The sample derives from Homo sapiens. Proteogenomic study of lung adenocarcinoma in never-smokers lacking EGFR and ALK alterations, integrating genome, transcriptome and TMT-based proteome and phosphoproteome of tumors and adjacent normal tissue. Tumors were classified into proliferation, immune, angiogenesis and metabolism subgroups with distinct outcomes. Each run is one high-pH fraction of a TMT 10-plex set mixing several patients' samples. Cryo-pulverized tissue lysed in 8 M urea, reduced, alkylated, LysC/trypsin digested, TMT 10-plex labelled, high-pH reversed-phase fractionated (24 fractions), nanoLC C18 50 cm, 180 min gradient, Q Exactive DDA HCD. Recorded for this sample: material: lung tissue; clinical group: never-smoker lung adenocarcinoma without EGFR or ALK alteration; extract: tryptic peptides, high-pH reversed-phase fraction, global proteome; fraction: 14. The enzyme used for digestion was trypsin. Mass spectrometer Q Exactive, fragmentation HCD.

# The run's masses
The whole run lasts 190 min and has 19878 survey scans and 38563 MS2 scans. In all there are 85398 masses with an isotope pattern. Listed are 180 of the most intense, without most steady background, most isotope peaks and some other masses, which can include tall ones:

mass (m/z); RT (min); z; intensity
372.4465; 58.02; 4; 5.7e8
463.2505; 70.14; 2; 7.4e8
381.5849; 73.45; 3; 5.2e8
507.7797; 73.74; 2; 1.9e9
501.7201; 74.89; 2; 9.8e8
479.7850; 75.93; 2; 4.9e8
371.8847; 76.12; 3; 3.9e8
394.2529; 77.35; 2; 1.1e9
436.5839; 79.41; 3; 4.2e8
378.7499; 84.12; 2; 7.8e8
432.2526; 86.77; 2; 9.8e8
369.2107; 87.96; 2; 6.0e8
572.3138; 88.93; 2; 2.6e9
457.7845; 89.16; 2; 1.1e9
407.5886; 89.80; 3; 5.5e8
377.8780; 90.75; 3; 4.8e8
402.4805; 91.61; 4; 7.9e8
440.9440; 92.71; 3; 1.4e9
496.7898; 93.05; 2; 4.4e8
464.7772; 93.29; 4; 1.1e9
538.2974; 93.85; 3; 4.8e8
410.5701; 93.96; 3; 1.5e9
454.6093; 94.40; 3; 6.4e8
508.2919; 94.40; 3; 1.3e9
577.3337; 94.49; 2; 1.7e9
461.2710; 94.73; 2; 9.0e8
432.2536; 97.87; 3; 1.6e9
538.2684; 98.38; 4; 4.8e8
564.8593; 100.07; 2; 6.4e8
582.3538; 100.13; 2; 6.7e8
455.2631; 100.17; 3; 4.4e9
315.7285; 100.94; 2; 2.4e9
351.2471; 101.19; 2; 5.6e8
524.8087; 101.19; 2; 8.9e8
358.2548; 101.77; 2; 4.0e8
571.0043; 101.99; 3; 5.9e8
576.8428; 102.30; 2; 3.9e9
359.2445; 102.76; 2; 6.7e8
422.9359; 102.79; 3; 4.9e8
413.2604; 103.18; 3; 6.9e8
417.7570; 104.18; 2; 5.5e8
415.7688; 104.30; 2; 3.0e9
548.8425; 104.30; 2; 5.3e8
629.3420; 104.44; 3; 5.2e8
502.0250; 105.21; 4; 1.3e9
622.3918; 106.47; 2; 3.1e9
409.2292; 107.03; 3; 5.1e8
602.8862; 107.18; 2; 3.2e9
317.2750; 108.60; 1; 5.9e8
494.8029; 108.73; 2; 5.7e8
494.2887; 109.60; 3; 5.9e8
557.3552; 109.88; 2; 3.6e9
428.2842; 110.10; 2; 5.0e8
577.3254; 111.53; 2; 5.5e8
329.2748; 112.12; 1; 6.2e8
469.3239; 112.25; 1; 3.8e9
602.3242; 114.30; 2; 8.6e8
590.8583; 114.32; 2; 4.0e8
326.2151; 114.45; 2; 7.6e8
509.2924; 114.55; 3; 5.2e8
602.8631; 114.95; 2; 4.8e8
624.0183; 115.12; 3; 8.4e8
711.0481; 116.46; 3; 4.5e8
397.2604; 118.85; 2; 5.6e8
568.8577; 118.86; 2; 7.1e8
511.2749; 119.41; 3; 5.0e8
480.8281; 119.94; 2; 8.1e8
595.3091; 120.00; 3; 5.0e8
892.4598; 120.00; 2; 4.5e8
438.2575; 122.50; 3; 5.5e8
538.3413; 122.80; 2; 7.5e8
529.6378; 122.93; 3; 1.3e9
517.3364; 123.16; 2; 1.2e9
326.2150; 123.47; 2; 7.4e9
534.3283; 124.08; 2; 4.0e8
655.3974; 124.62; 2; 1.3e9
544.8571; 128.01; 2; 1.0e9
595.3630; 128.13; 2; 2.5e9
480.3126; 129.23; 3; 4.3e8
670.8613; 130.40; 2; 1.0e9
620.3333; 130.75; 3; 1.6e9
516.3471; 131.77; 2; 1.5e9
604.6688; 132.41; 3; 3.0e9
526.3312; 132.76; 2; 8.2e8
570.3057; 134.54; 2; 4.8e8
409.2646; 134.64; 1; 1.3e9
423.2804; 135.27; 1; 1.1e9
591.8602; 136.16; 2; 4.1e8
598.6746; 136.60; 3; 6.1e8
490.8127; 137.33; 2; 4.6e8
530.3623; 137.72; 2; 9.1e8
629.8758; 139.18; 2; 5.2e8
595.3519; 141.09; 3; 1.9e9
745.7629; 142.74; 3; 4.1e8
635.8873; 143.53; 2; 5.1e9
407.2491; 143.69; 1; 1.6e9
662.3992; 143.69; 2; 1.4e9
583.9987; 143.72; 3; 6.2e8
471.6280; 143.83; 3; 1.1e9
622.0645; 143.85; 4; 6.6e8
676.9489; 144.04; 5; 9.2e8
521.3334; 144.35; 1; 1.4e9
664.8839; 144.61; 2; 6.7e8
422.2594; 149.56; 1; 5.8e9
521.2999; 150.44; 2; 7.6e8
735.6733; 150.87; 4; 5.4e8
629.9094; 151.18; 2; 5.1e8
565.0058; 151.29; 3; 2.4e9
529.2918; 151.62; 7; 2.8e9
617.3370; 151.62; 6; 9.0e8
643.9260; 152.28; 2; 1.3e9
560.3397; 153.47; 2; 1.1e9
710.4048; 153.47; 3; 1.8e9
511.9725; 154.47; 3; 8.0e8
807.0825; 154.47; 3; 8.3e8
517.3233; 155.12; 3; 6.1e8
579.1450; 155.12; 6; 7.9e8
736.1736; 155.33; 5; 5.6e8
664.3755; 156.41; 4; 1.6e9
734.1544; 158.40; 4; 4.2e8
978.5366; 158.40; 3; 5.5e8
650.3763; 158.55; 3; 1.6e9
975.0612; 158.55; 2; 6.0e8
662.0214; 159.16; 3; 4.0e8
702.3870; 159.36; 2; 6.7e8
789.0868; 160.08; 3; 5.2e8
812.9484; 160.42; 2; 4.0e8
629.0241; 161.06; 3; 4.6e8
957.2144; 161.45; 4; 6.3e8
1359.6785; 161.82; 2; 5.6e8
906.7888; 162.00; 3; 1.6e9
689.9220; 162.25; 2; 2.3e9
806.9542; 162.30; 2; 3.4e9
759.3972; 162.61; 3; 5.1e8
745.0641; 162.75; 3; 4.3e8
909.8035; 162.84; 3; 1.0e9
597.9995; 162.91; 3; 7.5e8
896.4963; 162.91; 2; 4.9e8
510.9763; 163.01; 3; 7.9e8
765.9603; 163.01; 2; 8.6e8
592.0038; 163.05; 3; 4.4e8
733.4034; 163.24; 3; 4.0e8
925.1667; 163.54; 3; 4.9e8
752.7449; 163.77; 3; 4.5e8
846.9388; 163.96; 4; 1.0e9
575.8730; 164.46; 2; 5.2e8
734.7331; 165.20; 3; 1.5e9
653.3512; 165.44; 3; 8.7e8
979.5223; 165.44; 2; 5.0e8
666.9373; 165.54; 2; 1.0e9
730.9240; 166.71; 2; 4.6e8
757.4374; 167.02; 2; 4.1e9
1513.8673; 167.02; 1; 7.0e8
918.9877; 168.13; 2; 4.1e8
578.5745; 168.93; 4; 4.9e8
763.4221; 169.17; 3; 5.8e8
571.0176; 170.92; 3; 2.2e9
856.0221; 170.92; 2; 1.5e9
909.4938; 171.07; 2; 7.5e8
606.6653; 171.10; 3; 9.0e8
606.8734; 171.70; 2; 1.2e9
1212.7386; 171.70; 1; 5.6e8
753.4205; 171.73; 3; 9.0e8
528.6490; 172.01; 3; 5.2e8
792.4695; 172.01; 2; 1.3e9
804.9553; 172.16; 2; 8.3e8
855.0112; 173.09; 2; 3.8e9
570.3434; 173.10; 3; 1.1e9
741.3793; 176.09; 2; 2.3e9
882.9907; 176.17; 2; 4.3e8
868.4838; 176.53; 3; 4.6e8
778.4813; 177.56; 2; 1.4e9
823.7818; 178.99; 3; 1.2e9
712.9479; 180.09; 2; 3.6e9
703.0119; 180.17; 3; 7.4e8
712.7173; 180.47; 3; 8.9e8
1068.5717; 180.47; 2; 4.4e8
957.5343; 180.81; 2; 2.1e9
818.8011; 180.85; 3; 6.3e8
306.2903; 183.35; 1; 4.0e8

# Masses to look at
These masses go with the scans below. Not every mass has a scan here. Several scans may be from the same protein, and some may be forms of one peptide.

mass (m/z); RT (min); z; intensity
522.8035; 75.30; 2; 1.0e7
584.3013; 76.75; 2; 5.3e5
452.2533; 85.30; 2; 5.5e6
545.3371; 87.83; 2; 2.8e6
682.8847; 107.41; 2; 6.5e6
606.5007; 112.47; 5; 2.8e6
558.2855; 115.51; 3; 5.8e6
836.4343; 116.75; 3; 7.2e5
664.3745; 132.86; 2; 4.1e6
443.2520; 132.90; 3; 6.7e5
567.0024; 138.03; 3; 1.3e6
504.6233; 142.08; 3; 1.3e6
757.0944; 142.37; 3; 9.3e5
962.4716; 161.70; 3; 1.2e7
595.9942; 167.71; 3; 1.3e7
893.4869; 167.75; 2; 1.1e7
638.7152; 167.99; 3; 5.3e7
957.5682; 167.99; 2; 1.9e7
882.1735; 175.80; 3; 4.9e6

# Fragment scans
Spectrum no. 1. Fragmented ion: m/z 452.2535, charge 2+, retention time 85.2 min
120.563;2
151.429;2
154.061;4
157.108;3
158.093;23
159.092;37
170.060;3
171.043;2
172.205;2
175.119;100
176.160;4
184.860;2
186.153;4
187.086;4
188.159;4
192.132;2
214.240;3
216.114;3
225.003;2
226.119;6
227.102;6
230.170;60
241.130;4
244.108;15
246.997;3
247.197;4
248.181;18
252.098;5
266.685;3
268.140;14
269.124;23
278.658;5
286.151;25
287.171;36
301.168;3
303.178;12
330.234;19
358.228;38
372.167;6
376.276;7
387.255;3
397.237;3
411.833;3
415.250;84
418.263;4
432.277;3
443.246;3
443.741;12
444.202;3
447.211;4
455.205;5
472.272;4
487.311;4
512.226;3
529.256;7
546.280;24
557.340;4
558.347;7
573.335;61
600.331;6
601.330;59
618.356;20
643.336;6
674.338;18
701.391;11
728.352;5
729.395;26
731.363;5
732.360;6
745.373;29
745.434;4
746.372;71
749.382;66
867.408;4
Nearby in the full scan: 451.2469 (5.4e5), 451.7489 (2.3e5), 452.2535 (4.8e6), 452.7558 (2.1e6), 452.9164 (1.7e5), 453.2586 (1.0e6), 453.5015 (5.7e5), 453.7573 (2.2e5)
Identified fragments: no assignments
Candidates: unassigned

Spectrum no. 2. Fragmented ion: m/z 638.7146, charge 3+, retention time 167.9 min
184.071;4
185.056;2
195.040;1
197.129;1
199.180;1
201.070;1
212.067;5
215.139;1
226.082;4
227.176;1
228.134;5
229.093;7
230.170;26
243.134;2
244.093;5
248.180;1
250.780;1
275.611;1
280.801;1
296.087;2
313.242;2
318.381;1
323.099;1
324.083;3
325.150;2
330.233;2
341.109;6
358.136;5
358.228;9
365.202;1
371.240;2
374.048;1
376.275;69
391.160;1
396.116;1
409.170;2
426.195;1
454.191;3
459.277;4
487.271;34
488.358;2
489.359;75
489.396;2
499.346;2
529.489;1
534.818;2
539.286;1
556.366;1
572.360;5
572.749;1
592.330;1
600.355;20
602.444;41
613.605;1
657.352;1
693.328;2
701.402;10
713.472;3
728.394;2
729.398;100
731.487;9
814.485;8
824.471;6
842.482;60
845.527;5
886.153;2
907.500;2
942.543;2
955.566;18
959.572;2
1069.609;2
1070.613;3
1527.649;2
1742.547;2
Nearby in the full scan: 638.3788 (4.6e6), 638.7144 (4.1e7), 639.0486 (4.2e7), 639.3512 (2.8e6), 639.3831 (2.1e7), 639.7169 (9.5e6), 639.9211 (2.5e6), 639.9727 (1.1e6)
Identified fragments: 199.180 (int(LL-CO)); 215.139 (int(EL-CO)); 226.082 (int(NE-H2O)); 227.176 (int(LL)); 228.134 (int(LN)); 229.093 (int(NN)); 230.170 (intact tag); 243.134 (int(EL)); 244.093 (int(NE)); 330.233 (a1); 358.136 (int(NNE)); 358.228 (b1); 376.275 (y1); 459.277 (a2); 487.271 (b2); 489.359 (y2); 572.360 (a3); 600.355 (b3); 602.444 (y3); 701.402 (a4); 713.472 (y4-H2O); 729.398 (b4); 731.487 (y4); 814.485 (a5); 824.471 (b5-H2O); 842.482 (b5); 845.527 (y5); 942.543 (y6-NH3); 955.566 (b6); 959.572 (y6); 1069.609 (b7); 1070.613 (b7 iso1)
Candidates:
#1 [TMT6plex]-QELELLNNELLK[TMT6plex] (confidence 0.99)

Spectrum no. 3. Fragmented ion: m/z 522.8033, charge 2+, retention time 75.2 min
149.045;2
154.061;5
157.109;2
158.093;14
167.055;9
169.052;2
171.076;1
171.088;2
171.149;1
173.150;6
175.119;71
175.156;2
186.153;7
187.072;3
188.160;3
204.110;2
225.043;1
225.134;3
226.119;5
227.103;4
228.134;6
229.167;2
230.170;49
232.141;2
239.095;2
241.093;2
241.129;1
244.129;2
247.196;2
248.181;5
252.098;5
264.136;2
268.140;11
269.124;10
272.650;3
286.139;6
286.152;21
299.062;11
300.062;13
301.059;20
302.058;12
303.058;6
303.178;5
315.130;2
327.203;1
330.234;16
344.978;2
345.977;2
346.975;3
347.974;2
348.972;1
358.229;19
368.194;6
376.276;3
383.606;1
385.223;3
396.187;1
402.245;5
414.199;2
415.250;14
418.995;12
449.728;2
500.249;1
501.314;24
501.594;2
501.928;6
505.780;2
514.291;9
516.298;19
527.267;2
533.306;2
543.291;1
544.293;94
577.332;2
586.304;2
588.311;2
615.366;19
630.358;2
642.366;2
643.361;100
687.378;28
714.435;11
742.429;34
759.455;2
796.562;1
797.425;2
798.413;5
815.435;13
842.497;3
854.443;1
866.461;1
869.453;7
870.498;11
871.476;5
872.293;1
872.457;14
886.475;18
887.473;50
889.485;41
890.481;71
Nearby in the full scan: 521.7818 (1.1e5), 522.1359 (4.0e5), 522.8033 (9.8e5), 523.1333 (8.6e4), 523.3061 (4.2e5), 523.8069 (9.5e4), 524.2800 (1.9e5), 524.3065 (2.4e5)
Identified fragments: 157.109 (y1-H2O); 158.093 (y1-NH3); 175.119 (y1); 187.072 (int(GE)); 228.134 (int(VQ)); 230.170 (intact tag); 286.139 (int(GEV)); 286.152 (y2-NH3); 303.178 (y2); 327.203 (int(VVQ)); 330.234 (a1); 358.229 (b1); 385.223 (y3-NH3); 402.245 (y3); 415.250 (b2); 501.314 (y4); 514.291 (prec-NH3²⁺); 516.298 (a3); 527.267 (b3-NH3); 544.293 (b3); 615.366 (a4); 630.358 (y5); 643.361 (b4); 687.378 (y6); 714.435 (a5); 742.429 (b5)
Candidates:
#1 [TMT6plex]-QGEVVQR (confidence 0.99)

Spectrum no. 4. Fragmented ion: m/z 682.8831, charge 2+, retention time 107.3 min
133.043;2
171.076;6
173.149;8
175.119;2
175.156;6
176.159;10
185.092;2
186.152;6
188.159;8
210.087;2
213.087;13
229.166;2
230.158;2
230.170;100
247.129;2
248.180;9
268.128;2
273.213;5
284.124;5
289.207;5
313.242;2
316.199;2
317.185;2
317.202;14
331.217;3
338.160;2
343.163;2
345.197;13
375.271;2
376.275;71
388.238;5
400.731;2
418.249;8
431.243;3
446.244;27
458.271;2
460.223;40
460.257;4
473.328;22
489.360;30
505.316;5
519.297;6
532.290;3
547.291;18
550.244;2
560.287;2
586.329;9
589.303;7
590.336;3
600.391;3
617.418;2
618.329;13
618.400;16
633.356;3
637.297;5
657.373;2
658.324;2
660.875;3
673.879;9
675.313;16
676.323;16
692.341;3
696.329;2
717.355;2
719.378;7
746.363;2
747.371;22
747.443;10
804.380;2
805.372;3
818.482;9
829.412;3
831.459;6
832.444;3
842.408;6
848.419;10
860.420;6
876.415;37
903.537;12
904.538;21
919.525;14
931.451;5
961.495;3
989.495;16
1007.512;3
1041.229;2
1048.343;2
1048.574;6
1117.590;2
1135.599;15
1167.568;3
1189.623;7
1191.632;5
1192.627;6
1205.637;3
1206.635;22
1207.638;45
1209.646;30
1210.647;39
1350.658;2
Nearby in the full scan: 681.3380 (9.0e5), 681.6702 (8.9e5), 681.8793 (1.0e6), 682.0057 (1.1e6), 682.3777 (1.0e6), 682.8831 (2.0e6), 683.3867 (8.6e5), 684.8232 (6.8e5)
Identified fragments: 230.170 (intact tag); 289.207 (a1); 317.202 (b1); 376.275 (y1); 418.249 (a2); 446.244 (b2); 489.360 (y2); 519.297 (a3); 547.291 (b3); 590.336 (a4); 600.391 (y3-H2O); 618.329 (b4); 618.400 (y3); 673.879 (prec-H2O²⁺); 719.378 (a5); 747.371 (b5); 747.443 (y4); 818.482 (y5); 848.419 (a6); 876.415 (b6); 919.525 (y6); 961.495 (a7); 989.495 (b7); 1048.574 (y7)
Candidates:
#1 [TMT6plex]-SETAEELK[TMT6plex] (confidence 0.90)

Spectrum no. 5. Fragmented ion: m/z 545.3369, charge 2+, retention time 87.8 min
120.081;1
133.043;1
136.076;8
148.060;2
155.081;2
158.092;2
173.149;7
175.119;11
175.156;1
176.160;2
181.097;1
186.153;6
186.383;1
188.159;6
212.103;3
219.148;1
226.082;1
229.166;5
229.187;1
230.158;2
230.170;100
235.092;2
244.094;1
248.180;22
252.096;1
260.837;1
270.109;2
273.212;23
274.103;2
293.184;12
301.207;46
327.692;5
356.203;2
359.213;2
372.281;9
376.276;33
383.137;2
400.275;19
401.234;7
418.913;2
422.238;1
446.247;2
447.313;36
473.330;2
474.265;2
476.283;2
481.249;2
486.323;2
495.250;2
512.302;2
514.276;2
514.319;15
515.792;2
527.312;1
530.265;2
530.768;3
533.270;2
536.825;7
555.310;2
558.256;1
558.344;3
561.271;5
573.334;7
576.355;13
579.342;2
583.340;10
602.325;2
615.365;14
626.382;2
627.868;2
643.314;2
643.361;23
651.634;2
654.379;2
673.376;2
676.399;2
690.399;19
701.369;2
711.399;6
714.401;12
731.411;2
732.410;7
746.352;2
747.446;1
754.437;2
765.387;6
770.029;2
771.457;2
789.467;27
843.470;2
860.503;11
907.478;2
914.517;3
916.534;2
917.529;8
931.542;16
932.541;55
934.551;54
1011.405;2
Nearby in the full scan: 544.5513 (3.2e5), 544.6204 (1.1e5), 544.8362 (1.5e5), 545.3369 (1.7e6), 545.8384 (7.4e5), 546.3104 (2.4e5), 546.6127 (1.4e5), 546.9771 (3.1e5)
Identified fragments: no assignments
Candidates: no reliable match

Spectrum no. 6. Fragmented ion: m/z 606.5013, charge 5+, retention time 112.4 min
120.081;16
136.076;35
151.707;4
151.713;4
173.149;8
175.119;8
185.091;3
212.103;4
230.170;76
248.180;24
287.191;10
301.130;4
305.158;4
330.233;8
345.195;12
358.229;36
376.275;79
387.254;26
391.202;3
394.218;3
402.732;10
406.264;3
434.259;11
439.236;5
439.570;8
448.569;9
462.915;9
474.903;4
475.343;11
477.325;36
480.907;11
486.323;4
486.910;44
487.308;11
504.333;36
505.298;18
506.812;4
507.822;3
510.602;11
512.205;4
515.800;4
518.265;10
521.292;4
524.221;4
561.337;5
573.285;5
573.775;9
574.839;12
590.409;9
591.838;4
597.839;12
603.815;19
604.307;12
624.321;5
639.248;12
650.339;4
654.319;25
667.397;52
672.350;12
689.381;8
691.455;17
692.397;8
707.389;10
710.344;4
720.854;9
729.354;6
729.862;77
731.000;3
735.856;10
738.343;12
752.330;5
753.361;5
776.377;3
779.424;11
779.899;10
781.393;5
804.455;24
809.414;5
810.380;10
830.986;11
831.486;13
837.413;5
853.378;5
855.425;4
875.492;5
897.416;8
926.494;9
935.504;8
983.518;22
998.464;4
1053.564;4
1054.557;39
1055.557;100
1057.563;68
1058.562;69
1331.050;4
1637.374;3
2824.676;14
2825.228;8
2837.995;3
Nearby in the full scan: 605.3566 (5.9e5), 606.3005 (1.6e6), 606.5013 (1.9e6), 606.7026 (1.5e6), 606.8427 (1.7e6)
Identified fragments: 120.081 (immonium F); 136.076 (immonium Y); 230.170 (intact tag); 330.233 (a1); 358.229 (b1); 376.275 (y1); 394.218 (y4-NH3²⁺); 402.732 (y4²⁺); 448.569 (b9³⁺); 486.323 (y2-H2O); 486.910 (b10³⁺); 487.308 (y2-NH3); 504.333 (y2); 505.298 (b2); 518.265 (y6²⁺); 524.221 (int(DRDH)); 603.815 (b8²⁺); 654.319 (y9²⁺); 667.397 (y3); 672.350 (b9²⁺); 689.381 (b4-H2O); 707.389 (b4); 720.854 (b10-H2O²⁺); 729.862 (b10²⁺); 735.856 (y10²⁺); 776.377 (y11-H2O²⁺); 804.455 (y4); 875.492 (y5); 935.504 (b6)
Candidates:
#1 [TMT6plex]-QFTTLDRDHDVYTGNC[Carbamidomethyl]AHYQK[TMT6plex] at M+1 (confidence 0.99)

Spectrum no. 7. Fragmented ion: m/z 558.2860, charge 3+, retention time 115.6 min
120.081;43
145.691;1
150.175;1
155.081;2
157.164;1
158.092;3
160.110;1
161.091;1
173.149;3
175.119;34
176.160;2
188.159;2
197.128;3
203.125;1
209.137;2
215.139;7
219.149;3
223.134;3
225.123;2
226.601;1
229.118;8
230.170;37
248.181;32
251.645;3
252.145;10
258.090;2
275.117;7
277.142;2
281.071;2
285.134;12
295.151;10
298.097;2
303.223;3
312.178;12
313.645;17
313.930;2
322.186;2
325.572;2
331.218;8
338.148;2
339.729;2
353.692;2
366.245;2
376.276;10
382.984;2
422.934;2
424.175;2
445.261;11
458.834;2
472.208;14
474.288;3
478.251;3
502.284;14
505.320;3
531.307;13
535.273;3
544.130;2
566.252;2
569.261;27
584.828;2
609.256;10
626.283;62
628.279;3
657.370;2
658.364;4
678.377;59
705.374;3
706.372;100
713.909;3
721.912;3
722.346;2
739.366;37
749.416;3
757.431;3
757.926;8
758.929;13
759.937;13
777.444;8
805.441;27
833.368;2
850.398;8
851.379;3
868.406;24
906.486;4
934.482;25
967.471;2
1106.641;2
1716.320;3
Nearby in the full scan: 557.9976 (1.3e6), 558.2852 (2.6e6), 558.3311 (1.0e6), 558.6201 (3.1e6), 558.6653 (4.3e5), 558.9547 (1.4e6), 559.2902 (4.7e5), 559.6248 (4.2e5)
Identified fragments: 120.081 (immonium F); 155.081 (int(GP)); 158.092 (y1-NH3); 175.119 (y1); 229.118 (int(VE)); 230.170 (intact tag); 258.090 (int(PC[Carbamidomethyl])); 285.134 (y4²⁺); 295.151 (y2-NH3); 298.097 (int(C[Carbamidomethyl]H)); 303.223 (a1); 312.178 (y2); 313.645 (y5²⁺); 331.218 (b1); 445.261 (b2); 472.208 (y3); 474.288 (a3); 502.284 (b3); 569.261 (y4); 609.256 (y5-NH3); 626.283 (y5); 678.377 (a5); 706.372 (b5); 722.346 (y6-NH3); 739.366 (y6); 777.444 (a6); 805.441 (b6); 850.398 (y7-H2O); 851.379 (y7-NH3); 868.406 (y7); 906.486 (a7); 934.482 (b7); 967.471 (y8)
Candidates:
#1 [TMT6plex]-TNGGFVELGPC[Carbamidomethyl]HR (confidence 0.99)

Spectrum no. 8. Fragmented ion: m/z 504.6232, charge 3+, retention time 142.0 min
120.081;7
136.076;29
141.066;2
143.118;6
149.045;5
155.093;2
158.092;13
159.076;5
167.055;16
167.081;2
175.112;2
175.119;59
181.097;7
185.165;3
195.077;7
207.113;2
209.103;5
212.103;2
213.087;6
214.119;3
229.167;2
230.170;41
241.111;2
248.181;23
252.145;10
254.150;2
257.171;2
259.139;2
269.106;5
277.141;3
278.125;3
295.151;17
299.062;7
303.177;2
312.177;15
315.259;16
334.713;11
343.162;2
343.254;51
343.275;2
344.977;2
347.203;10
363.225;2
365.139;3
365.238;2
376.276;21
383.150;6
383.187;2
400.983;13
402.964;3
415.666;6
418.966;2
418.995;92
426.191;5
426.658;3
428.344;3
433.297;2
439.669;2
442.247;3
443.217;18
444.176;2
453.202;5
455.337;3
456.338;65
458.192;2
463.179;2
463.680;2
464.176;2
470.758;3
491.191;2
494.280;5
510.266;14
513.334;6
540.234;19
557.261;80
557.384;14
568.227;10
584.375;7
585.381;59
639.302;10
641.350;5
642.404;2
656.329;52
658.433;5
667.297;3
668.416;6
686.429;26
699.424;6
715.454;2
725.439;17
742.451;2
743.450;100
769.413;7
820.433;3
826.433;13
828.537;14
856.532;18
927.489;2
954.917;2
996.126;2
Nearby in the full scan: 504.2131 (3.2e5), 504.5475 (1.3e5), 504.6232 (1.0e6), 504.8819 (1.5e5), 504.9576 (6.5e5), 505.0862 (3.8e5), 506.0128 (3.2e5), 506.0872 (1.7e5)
Identified fragments: 141.066 (int(TG-H2O)); 158.092 (y1-NH3); 159.076 (int(TG)); 175.119 (y1); 214.119 (int(VN)); 230.170 (intact tag); 241.111 (int(MH-CO)); 269.106 (int(MH)); 295.151 (y2-NH3); 312.177 (y2); 315.259 (a1); 343.254 (b1); 383.150 (int(NMH)); 426.191 (y3-NH3); 428.344 (a2); 443.217 (y3); 456.338 (b2); 540.234 (y4-NH3); 557.261 (y4); 557.384 (a3); 585.381 (b3); 639.302 (y5-NH3); 656.329 (y5); 658.433 (a4); 668.416 (b4-H2O); 686.429 (b4); 715.454 (a5); 725.439 (b5-H2O); 743.450 (b5); 769.413 (y6); 826.433 (y7); 828.537 (a6); 856.532 (b6); 927.489 (y8)
Candidates:
#1 [TMT6plex]-LLETGLVNMHR (confidence 0.99)

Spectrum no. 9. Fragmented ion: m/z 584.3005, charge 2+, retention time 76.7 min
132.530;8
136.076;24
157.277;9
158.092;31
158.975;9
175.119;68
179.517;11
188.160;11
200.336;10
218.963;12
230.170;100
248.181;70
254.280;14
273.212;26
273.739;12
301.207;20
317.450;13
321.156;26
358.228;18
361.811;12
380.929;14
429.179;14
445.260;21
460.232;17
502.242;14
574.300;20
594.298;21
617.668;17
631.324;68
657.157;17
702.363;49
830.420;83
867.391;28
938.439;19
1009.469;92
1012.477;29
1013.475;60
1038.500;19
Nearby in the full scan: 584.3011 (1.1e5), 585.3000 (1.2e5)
Identified fragments: 136.076 (immonium Y); 158.092 (y1-NH3); 175.119 (y1); 230.170 (intact tag); 273.212 (a1); 301.207 (b1); 321.156 (y2-NH3); 358.228 (b2); 445.260 (b3); 574.300 (b4); 594.298 (y5); 631.324 (b5); 702.363 (b6); 830.420 (b7); 867.391 (y8)
Candidates:
#1 [TMT6plex]-AGSEGAQYR (confidence 0.99)

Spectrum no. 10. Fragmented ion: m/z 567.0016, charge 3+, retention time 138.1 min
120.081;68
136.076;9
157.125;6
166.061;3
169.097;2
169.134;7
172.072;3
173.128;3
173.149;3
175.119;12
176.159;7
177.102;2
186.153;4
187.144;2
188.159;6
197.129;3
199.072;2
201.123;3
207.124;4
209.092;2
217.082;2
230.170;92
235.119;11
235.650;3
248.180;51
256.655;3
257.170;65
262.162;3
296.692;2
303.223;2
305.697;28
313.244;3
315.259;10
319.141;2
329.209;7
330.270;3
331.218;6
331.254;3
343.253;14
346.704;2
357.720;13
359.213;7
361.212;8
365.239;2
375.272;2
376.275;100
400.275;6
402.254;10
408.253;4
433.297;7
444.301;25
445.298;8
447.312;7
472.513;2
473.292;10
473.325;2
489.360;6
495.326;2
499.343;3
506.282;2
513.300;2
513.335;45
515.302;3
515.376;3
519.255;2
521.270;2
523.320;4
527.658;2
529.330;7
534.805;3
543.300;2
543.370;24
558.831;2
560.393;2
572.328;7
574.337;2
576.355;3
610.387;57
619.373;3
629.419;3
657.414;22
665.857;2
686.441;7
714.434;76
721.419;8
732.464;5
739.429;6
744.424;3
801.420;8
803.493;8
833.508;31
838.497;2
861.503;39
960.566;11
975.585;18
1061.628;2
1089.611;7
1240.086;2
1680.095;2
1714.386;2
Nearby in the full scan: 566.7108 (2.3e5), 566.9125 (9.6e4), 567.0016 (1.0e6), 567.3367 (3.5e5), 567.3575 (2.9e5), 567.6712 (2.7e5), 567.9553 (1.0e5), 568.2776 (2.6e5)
Identified fragments: 120.081 (immonium F); 172.072 (int(NG)); 173.128 (int(TV-CO)); 201.123 (int(TV)); 207.124 (int(PH-CO)); 230.170 (intact tag); 235.119 (int(PH)); 257.170 (y2²⁺); 305.697 (y3²⁺); 315.259 (a1); 319.141 (int(NGF)); 343.253 (b1); 361.212 (y4-H2O²⁺); 376.275 (y1); 444.301 (b2); 495.326 (y2-H2O); 513.335 (y2); 515.376 (a3); 543.370 (b3); 610.387 (y3); 629.419 (a4); 657.414 (b4); 686.441 (a5); 714.434 (b5); 721.419 (y4-H2O); 739.429 (y4); 833.508 (a6); 838.497 (y5); 861.503 (b6); 960.566 (b7); 1089.611 (b8)
Candidates:
#1 [TMT6plex]-LTVNGFVEPHK[TMT6plex] (confidence 0.99)

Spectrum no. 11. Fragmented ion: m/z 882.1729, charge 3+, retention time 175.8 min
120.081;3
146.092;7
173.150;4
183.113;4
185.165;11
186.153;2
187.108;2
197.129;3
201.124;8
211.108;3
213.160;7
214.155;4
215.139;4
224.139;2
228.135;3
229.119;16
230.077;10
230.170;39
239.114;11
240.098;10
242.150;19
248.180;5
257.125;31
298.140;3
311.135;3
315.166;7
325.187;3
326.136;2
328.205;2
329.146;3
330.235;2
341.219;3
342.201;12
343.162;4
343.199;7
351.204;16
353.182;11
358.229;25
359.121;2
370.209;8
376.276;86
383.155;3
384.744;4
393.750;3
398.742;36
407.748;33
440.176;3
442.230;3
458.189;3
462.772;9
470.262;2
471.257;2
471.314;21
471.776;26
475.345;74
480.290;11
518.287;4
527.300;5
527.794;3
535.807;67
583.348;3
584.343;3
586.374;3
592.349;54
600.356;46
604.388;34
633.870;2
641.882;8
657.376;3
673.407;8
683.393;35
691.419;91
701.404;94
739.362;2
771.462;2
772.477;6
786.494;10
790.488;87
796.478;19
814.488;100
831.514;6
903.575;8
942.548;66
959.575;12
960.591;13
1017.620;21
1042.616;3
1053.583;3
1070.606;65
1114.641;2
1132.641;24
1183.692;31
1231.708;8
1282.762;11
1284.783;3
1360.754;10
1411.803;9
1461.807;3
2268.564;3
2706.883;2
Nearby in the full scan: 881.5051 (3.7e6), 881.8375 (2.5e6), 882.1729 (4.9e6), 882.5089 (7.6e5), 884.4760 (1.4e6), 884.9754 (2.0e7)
Identified fragments: 185.165 (int(LV-CO)); 187.108 (int(VS)); 197.129 (int(TL-H2O)); 201.124 (int(VE-CO)); 211.108 (int(VE-H2O)); 213.160 (int(LV)); 214.155 (int(LQ-CO)); 215.139 (int(TL)); 228.135 (int(GGI)); 229.119 (int(VE)); 230.077 (int(DGG)); 230.170 (intact tag); 242.150 (int(LQ)); 257.125 (int(QQ)); 325.187 (int(TLQ-H2O)); 329.146 (int(VDGG)); 330.235 (a1); 341.219 (int(QLV)); 342.201 (int(LVE)); 343.162 (int(DGGI)); 343.199 (int(TLQ)); 358.229 (b1); 370.209 (int(LQQ)); 376.276 (y1); 470.262 (int(QLVE)); 471.257 (int(TLQQ)); 471.314 (b2); 475.345 (y2); 586.374 (y3-H2O); 600.356 (b3); 604.388 (y3); 673.407 (y4-H2O); 683.393 (b4-H2O); 691.419 (y4); 701.404 (b4); 772.477 (y5-H2O); 786.494 (a5); 790.488 (y5); 796.478 (b5-H2O); 814.488 (b5); 903.575 (y6); 942.548 (b6); 960.591 (y7); 1017.620 (y8); 1042.616 (a7); 1053.583 (b7-NH3); 1070.606 (b7); 1114.641 (y9-H2O); 1132.641 (y9); 1183.692 (b8); 1231.708 (y10); 1282.762 (b9); 1360.754 (y11); 1411.803 (b10)
Candidates:
#1 [TMT6plex]-QIETLQQLVEVDGGIVSEVK[TMT6plex] at M+2 (confidence 0.99)

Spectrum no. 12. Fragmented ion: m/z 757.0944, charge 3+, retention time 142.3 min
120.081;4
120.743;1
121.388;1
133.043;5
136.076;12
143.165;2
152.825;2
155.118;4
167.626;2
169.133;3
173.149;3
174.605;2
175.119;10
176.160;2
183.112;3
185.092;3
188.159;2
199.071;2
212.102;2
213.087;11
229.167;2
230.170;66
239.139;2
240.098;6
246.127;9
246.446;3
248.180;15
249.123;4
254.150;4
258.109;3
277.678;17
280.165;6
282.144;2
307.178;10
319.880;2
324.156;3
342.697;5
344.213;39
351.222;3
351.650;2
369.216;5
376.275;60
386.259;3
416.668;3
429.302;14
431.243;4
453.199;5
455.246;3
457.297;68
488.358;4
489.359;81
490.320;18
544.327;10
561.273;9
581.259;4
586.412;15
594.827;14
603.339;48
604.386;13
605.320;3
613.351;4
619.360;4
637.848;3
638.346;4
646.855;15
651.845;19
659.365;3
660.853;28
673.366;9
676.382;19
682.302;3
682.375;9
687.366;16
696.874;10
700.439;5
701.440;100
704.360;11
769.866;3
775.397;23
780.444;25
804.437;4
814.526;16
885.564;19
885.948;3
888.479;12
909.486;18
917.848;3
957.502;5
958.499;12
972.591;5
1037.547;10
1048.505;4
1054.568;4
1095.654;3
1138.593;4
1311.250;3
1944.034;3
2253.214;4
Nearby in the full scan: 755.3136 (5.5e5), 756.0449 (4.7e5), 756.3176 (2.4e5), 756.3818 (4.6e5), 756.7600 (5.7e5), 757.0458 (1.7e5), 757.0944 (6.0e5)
Identified fragments: 185.092 (int(PD-CO)); 213.087 (int(PD)); 230.170 (intact tag); 240.098 (int(EQ-H2O)); 258.109 (int(EQ)); 324.156 (int(PPE)); 344.213 (b1); 351.222 (y4²⁺); 369.216 (int(SALP)); 376.275 (y1); 429.302 (a2); 453.199 (int(PPEE)); 457.297 (b2); 489.359 (y2); 581.259 (int(PPEEQ)); 604.386 (y3); 701.440 (y4); 780.444 (b5); 814.526 (y5); 885.564 (y6); 909.486 (b6); 972.591 (y7); 1037.547 (b7)
Candidates:
#1 [TMT6plex]-NLPPEEQM[Oxidation]ISALPDIK[TMT6plex] (confidence 0.90)

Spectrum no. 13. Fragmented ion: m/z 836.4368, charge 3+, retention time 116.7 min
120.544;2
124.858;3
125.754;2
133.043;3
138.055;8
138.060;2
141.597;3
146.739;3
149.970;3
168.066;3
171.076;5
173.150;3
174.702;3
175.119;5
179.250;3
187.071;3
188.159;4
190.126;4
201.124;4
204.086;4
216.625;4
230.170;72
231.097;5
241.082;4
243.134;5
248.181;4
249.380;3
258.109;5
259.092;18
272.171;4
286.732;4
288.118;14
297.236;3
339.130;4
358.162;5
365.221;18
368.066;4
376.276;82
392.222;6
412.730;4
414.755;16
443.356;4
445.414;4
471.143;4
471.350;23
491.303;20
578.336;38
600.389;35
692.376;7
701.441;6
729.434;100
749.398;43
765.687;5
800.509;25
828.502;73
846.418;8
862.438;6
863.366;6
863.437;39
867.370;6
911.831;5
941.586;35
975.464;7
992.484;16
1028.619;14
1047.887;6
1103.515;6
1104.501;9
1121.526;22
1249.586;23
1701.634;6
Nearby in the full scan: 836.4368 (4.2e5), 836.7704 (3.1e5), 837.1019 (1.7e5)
Identified fragments: 187.071 (int(EG)); 201.124 (int(LS)); 230.170 (intact tag); 231.097 (int(TE)); 241.082 (int(EE-H2O)); 243.134 (int(LE)); 258.109 (int(EGA)); 259.092 (int(EE)); 288.118 (int(TEG)); 358.162 (int(EEV)); 365.221 (b4²⁺); 376.276 (y1); 414.755 (b5²⁺); 443.356 (a2); 471.350 (b2); 491.303 (y2); 578.336 (y3); 600.389 (b3); 692.376 (y4); 701.441 (a4); 729.434 (b4); 749.398 (y5); 800.509 (a5); 828.502 (b5); 846.418 (y6-NH3); 863.437 (y6); 941.586 (b6); 975.464 (y7-NH3); 992.484 (y7); 1028.619 (b7); 1103.515 (y8-H2O); 1104.501 (y8-NH3); 1121.526 (y8); 1249.586 (y10)
Candidates:
#1 K[TMT6plex]LEEVLSTEGAEENGNSDK[TMT6plex] (confidence 0.98)

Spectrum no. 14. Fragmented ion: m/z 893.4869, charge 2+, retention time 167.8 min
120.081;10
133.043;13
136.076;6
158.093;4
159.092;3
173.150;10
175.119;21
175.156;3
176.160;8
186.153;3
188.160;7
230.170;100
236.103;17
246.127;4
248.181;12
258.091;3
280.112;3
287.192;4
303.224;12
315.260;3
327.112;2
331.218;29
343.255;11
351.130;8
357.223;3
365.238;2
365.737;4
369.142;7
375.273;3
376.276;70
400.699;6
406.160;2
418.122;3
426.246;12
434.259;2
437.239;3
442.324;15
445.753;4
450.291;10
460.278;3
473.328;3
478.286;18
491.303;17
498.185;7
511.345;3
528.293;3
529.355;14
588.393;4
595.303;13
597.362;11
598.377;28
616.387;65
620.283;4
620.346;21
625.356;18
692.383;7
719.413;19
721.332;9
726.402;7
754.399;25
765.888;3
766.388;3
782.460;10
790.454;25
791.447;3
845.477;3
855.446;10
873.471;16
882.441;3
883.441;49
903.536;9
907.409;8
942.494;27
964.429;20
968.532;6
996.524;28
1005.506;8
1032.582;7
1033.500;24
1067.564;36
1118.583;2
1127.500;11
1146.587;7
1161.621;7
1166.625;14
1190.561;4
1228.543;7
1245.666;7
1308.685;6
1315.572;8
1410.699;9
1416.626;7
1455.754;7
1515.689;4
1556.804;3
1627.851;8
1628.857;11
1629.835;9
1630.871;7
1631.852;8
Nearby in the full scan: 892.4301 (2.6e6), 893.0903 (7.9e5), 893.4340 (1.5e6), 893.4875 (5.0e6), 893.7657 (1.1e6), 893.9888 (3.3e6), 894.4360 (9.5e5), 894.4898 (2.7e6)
Identified fragments: 120.081 (immonium F); 230.170 (intact tag); 303.224 (a1); 331.218 (b1); 376.276 (y1); 406.160 (int(FEE)); 450.291 (a2); 460.278 (b2-H2O); 478.286 (b2); 491.303 (y2); 597.362 (a3); 620.346 (y3); 625.356 (b3); 719.413 (y4); 726.402 (a4); 754.399 (b4); 790.454 (y5); 855.446 (a5); 883.441 (b5); 903.536 (y6); 968.532 (a6); 996.524 (b6); 1032.582 (y7); 1067.564 (b7); 1161.621 (y8); 1166.625 (b8); 1308.685 (y9); 1410.699 (b10); 1455.754 (y10)
Candidates:
#1 [TMT6plex]-TFFEELAVEDK[TMT6plex] (confidence 0.99)

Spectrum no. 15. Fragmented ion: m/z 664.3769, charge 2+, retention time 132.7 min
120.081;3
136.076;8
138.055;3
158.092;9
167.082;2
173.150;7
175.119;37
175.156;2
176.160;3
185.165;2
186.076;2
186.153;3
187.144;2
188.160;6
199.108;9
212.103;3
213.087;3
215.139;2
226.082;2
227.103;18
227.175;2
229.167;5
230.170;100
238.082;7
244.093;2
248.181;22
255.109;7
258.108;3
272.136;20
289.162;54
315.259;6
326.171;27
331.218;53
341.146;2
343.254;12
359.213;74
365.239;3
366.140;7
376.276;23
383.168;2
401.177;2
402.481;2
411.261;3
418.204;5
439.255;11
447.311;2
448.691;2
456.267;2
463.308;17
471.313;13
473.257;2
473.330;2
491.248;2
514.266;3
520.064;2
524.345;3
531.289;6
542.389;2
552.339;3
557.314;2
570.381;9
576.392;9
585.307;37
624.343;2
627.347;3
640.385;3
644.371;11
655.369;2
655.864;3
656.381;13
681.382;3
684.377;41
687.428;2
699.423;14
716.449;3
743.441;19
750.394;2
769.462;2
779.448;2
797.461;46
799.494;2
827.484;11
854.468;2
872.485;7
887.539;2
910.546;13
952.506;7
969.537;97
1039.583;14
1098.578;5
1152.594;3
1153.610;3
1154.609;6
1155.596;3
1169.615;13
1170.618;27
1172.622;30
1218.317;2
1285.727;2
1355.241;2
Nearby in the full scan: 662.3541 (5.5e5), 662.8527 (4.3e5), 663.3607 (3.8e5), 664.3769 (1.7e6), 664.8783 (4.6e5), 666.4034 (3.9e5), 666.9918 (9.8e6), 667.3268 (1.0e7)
Identified fragments: 158.092 (y1-NH3); 175.119 (y1); 199.108 (int(PE-CO)); 226.082 (int(EN-H2O)); 227.103 (int(PE)); 227.175 (int(LL)); 230.170 (intact tag); 244.093 (int(EN)); 272.136 (y2-NH3); 289.162 (y2); 326.171 (int(PEV)); 331.218 (a1); 359.213 (b1); 401.177 (y3-NH3); 418.204 (y3); 439.255 (int(PEVL)); 456.267 (b2); 514.266 (y4-NH3); 531.289 (y4); 552.339 (int(PEVLL)); 557.314 (a3); 585.307 (b3); 627.347 (y5-NH3); 644.371 (y5); 655.369 (prec-H2O²⁺); 655.864 (prec-NH3²⁺); 656.381 (a4); 681.382 (int(PEVLLE)); 684.377 (b4); 743.441 (y6); 769.462 (a5); 779.448 (b5-H2O); 797.461 (b5); 854.468 (y7-H2O); 872.485 (y7); 910.546 (b6); 952.506 (y8-NH3); 969.537 (y8); 1039.583 (b7)
Candidates:
#1 [TMT6plex]-EPEVLLENR (confidence 0.99)

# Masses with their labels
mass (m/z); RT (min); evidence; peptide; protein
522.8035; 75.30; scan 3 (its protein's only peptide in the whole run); [TMT6plex]-QGEVVQR; NELFB (rests on one peptide)
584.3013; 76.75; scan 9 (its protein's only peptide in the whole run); [TMT6plex]-AGSEGAQYR; TES (rests on one peptide)
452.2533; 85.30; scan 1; not assigned; -
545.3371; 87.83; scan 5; not assigned; -
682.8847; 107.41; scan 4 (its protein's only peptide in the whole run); [TMT6plex]-SETAEELK[TMT6plex]; APOL1 (rests on one peptide)
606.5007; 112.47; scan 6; [TMT6plex]-QFTTLDRDHDVYTGNC[Carbamidomethyl]AHYQK[TMT6plex] at M+1; ANGPTL2
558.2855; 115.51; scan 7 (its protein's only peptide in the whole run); [TMT6plex]-TNGGFVELGPC[Carbamidomethyl]HR; GALNT7 (rests on one peptide)
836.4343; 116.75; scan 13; K[TMT6plex]LEEVLSTEGAEENGNSDK[TMT6plex]; PPM1G
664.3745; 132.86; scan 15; [TMT6plex]-EPEVLLENR; ANGPTL2
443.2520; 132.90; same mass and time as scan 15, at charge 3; [TMT6plex]-EPEVLLENR; ANGPTL2
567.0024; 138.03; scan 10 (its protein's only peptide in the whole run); [TMT6plex]-LTVNGFVEPHK[TMT6plex]; IPO11 (rests on one peptide)
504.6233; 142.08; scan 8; [TMT6plex]-LLETGLVNMHR; MON2
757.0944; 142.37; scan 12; [TMT6plex]-NLPPEEQM[Oxidation]ISALPDIK[TMT6plex]; PPM1G
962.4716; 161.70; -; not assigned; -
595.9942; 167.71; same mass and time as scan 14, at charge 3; [TMT6plex]-TFFEELAVEDK[TMT6plex]; ABCF1
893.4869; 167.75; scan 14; [TMT6plex]-TFFEELAVEDK[TMT6plex]; ABCF1
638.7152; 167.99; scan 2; [TMT6plex]-QELELLNNELLK[TMT6plex]; ANGPTL2
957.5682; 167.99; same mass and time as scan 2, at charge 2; [TMT6plex]-QELELLNNELLK[TMT6plex]; ANGPTL2
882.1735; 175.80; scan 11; [TMT6plex]-QIETLQQLVEVDGGIVSEVK[TMT6plex] at M+2; ANGPTL2

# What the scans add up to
- Scans 2, 6, 11 and 15: 4 peptides of Angiopoietin-related protein 2 (ANGPTL2, Q9UKU9). These scans cover residues 75-83, 87-98, 102-121 and 415-435 of its 493 residues.
- Scans 12 and 13: 2 peptides of Protein phosphatase 1G (PPM1G, O15355). These scans cover residues 410-425 and 521-539 of its 546 residues.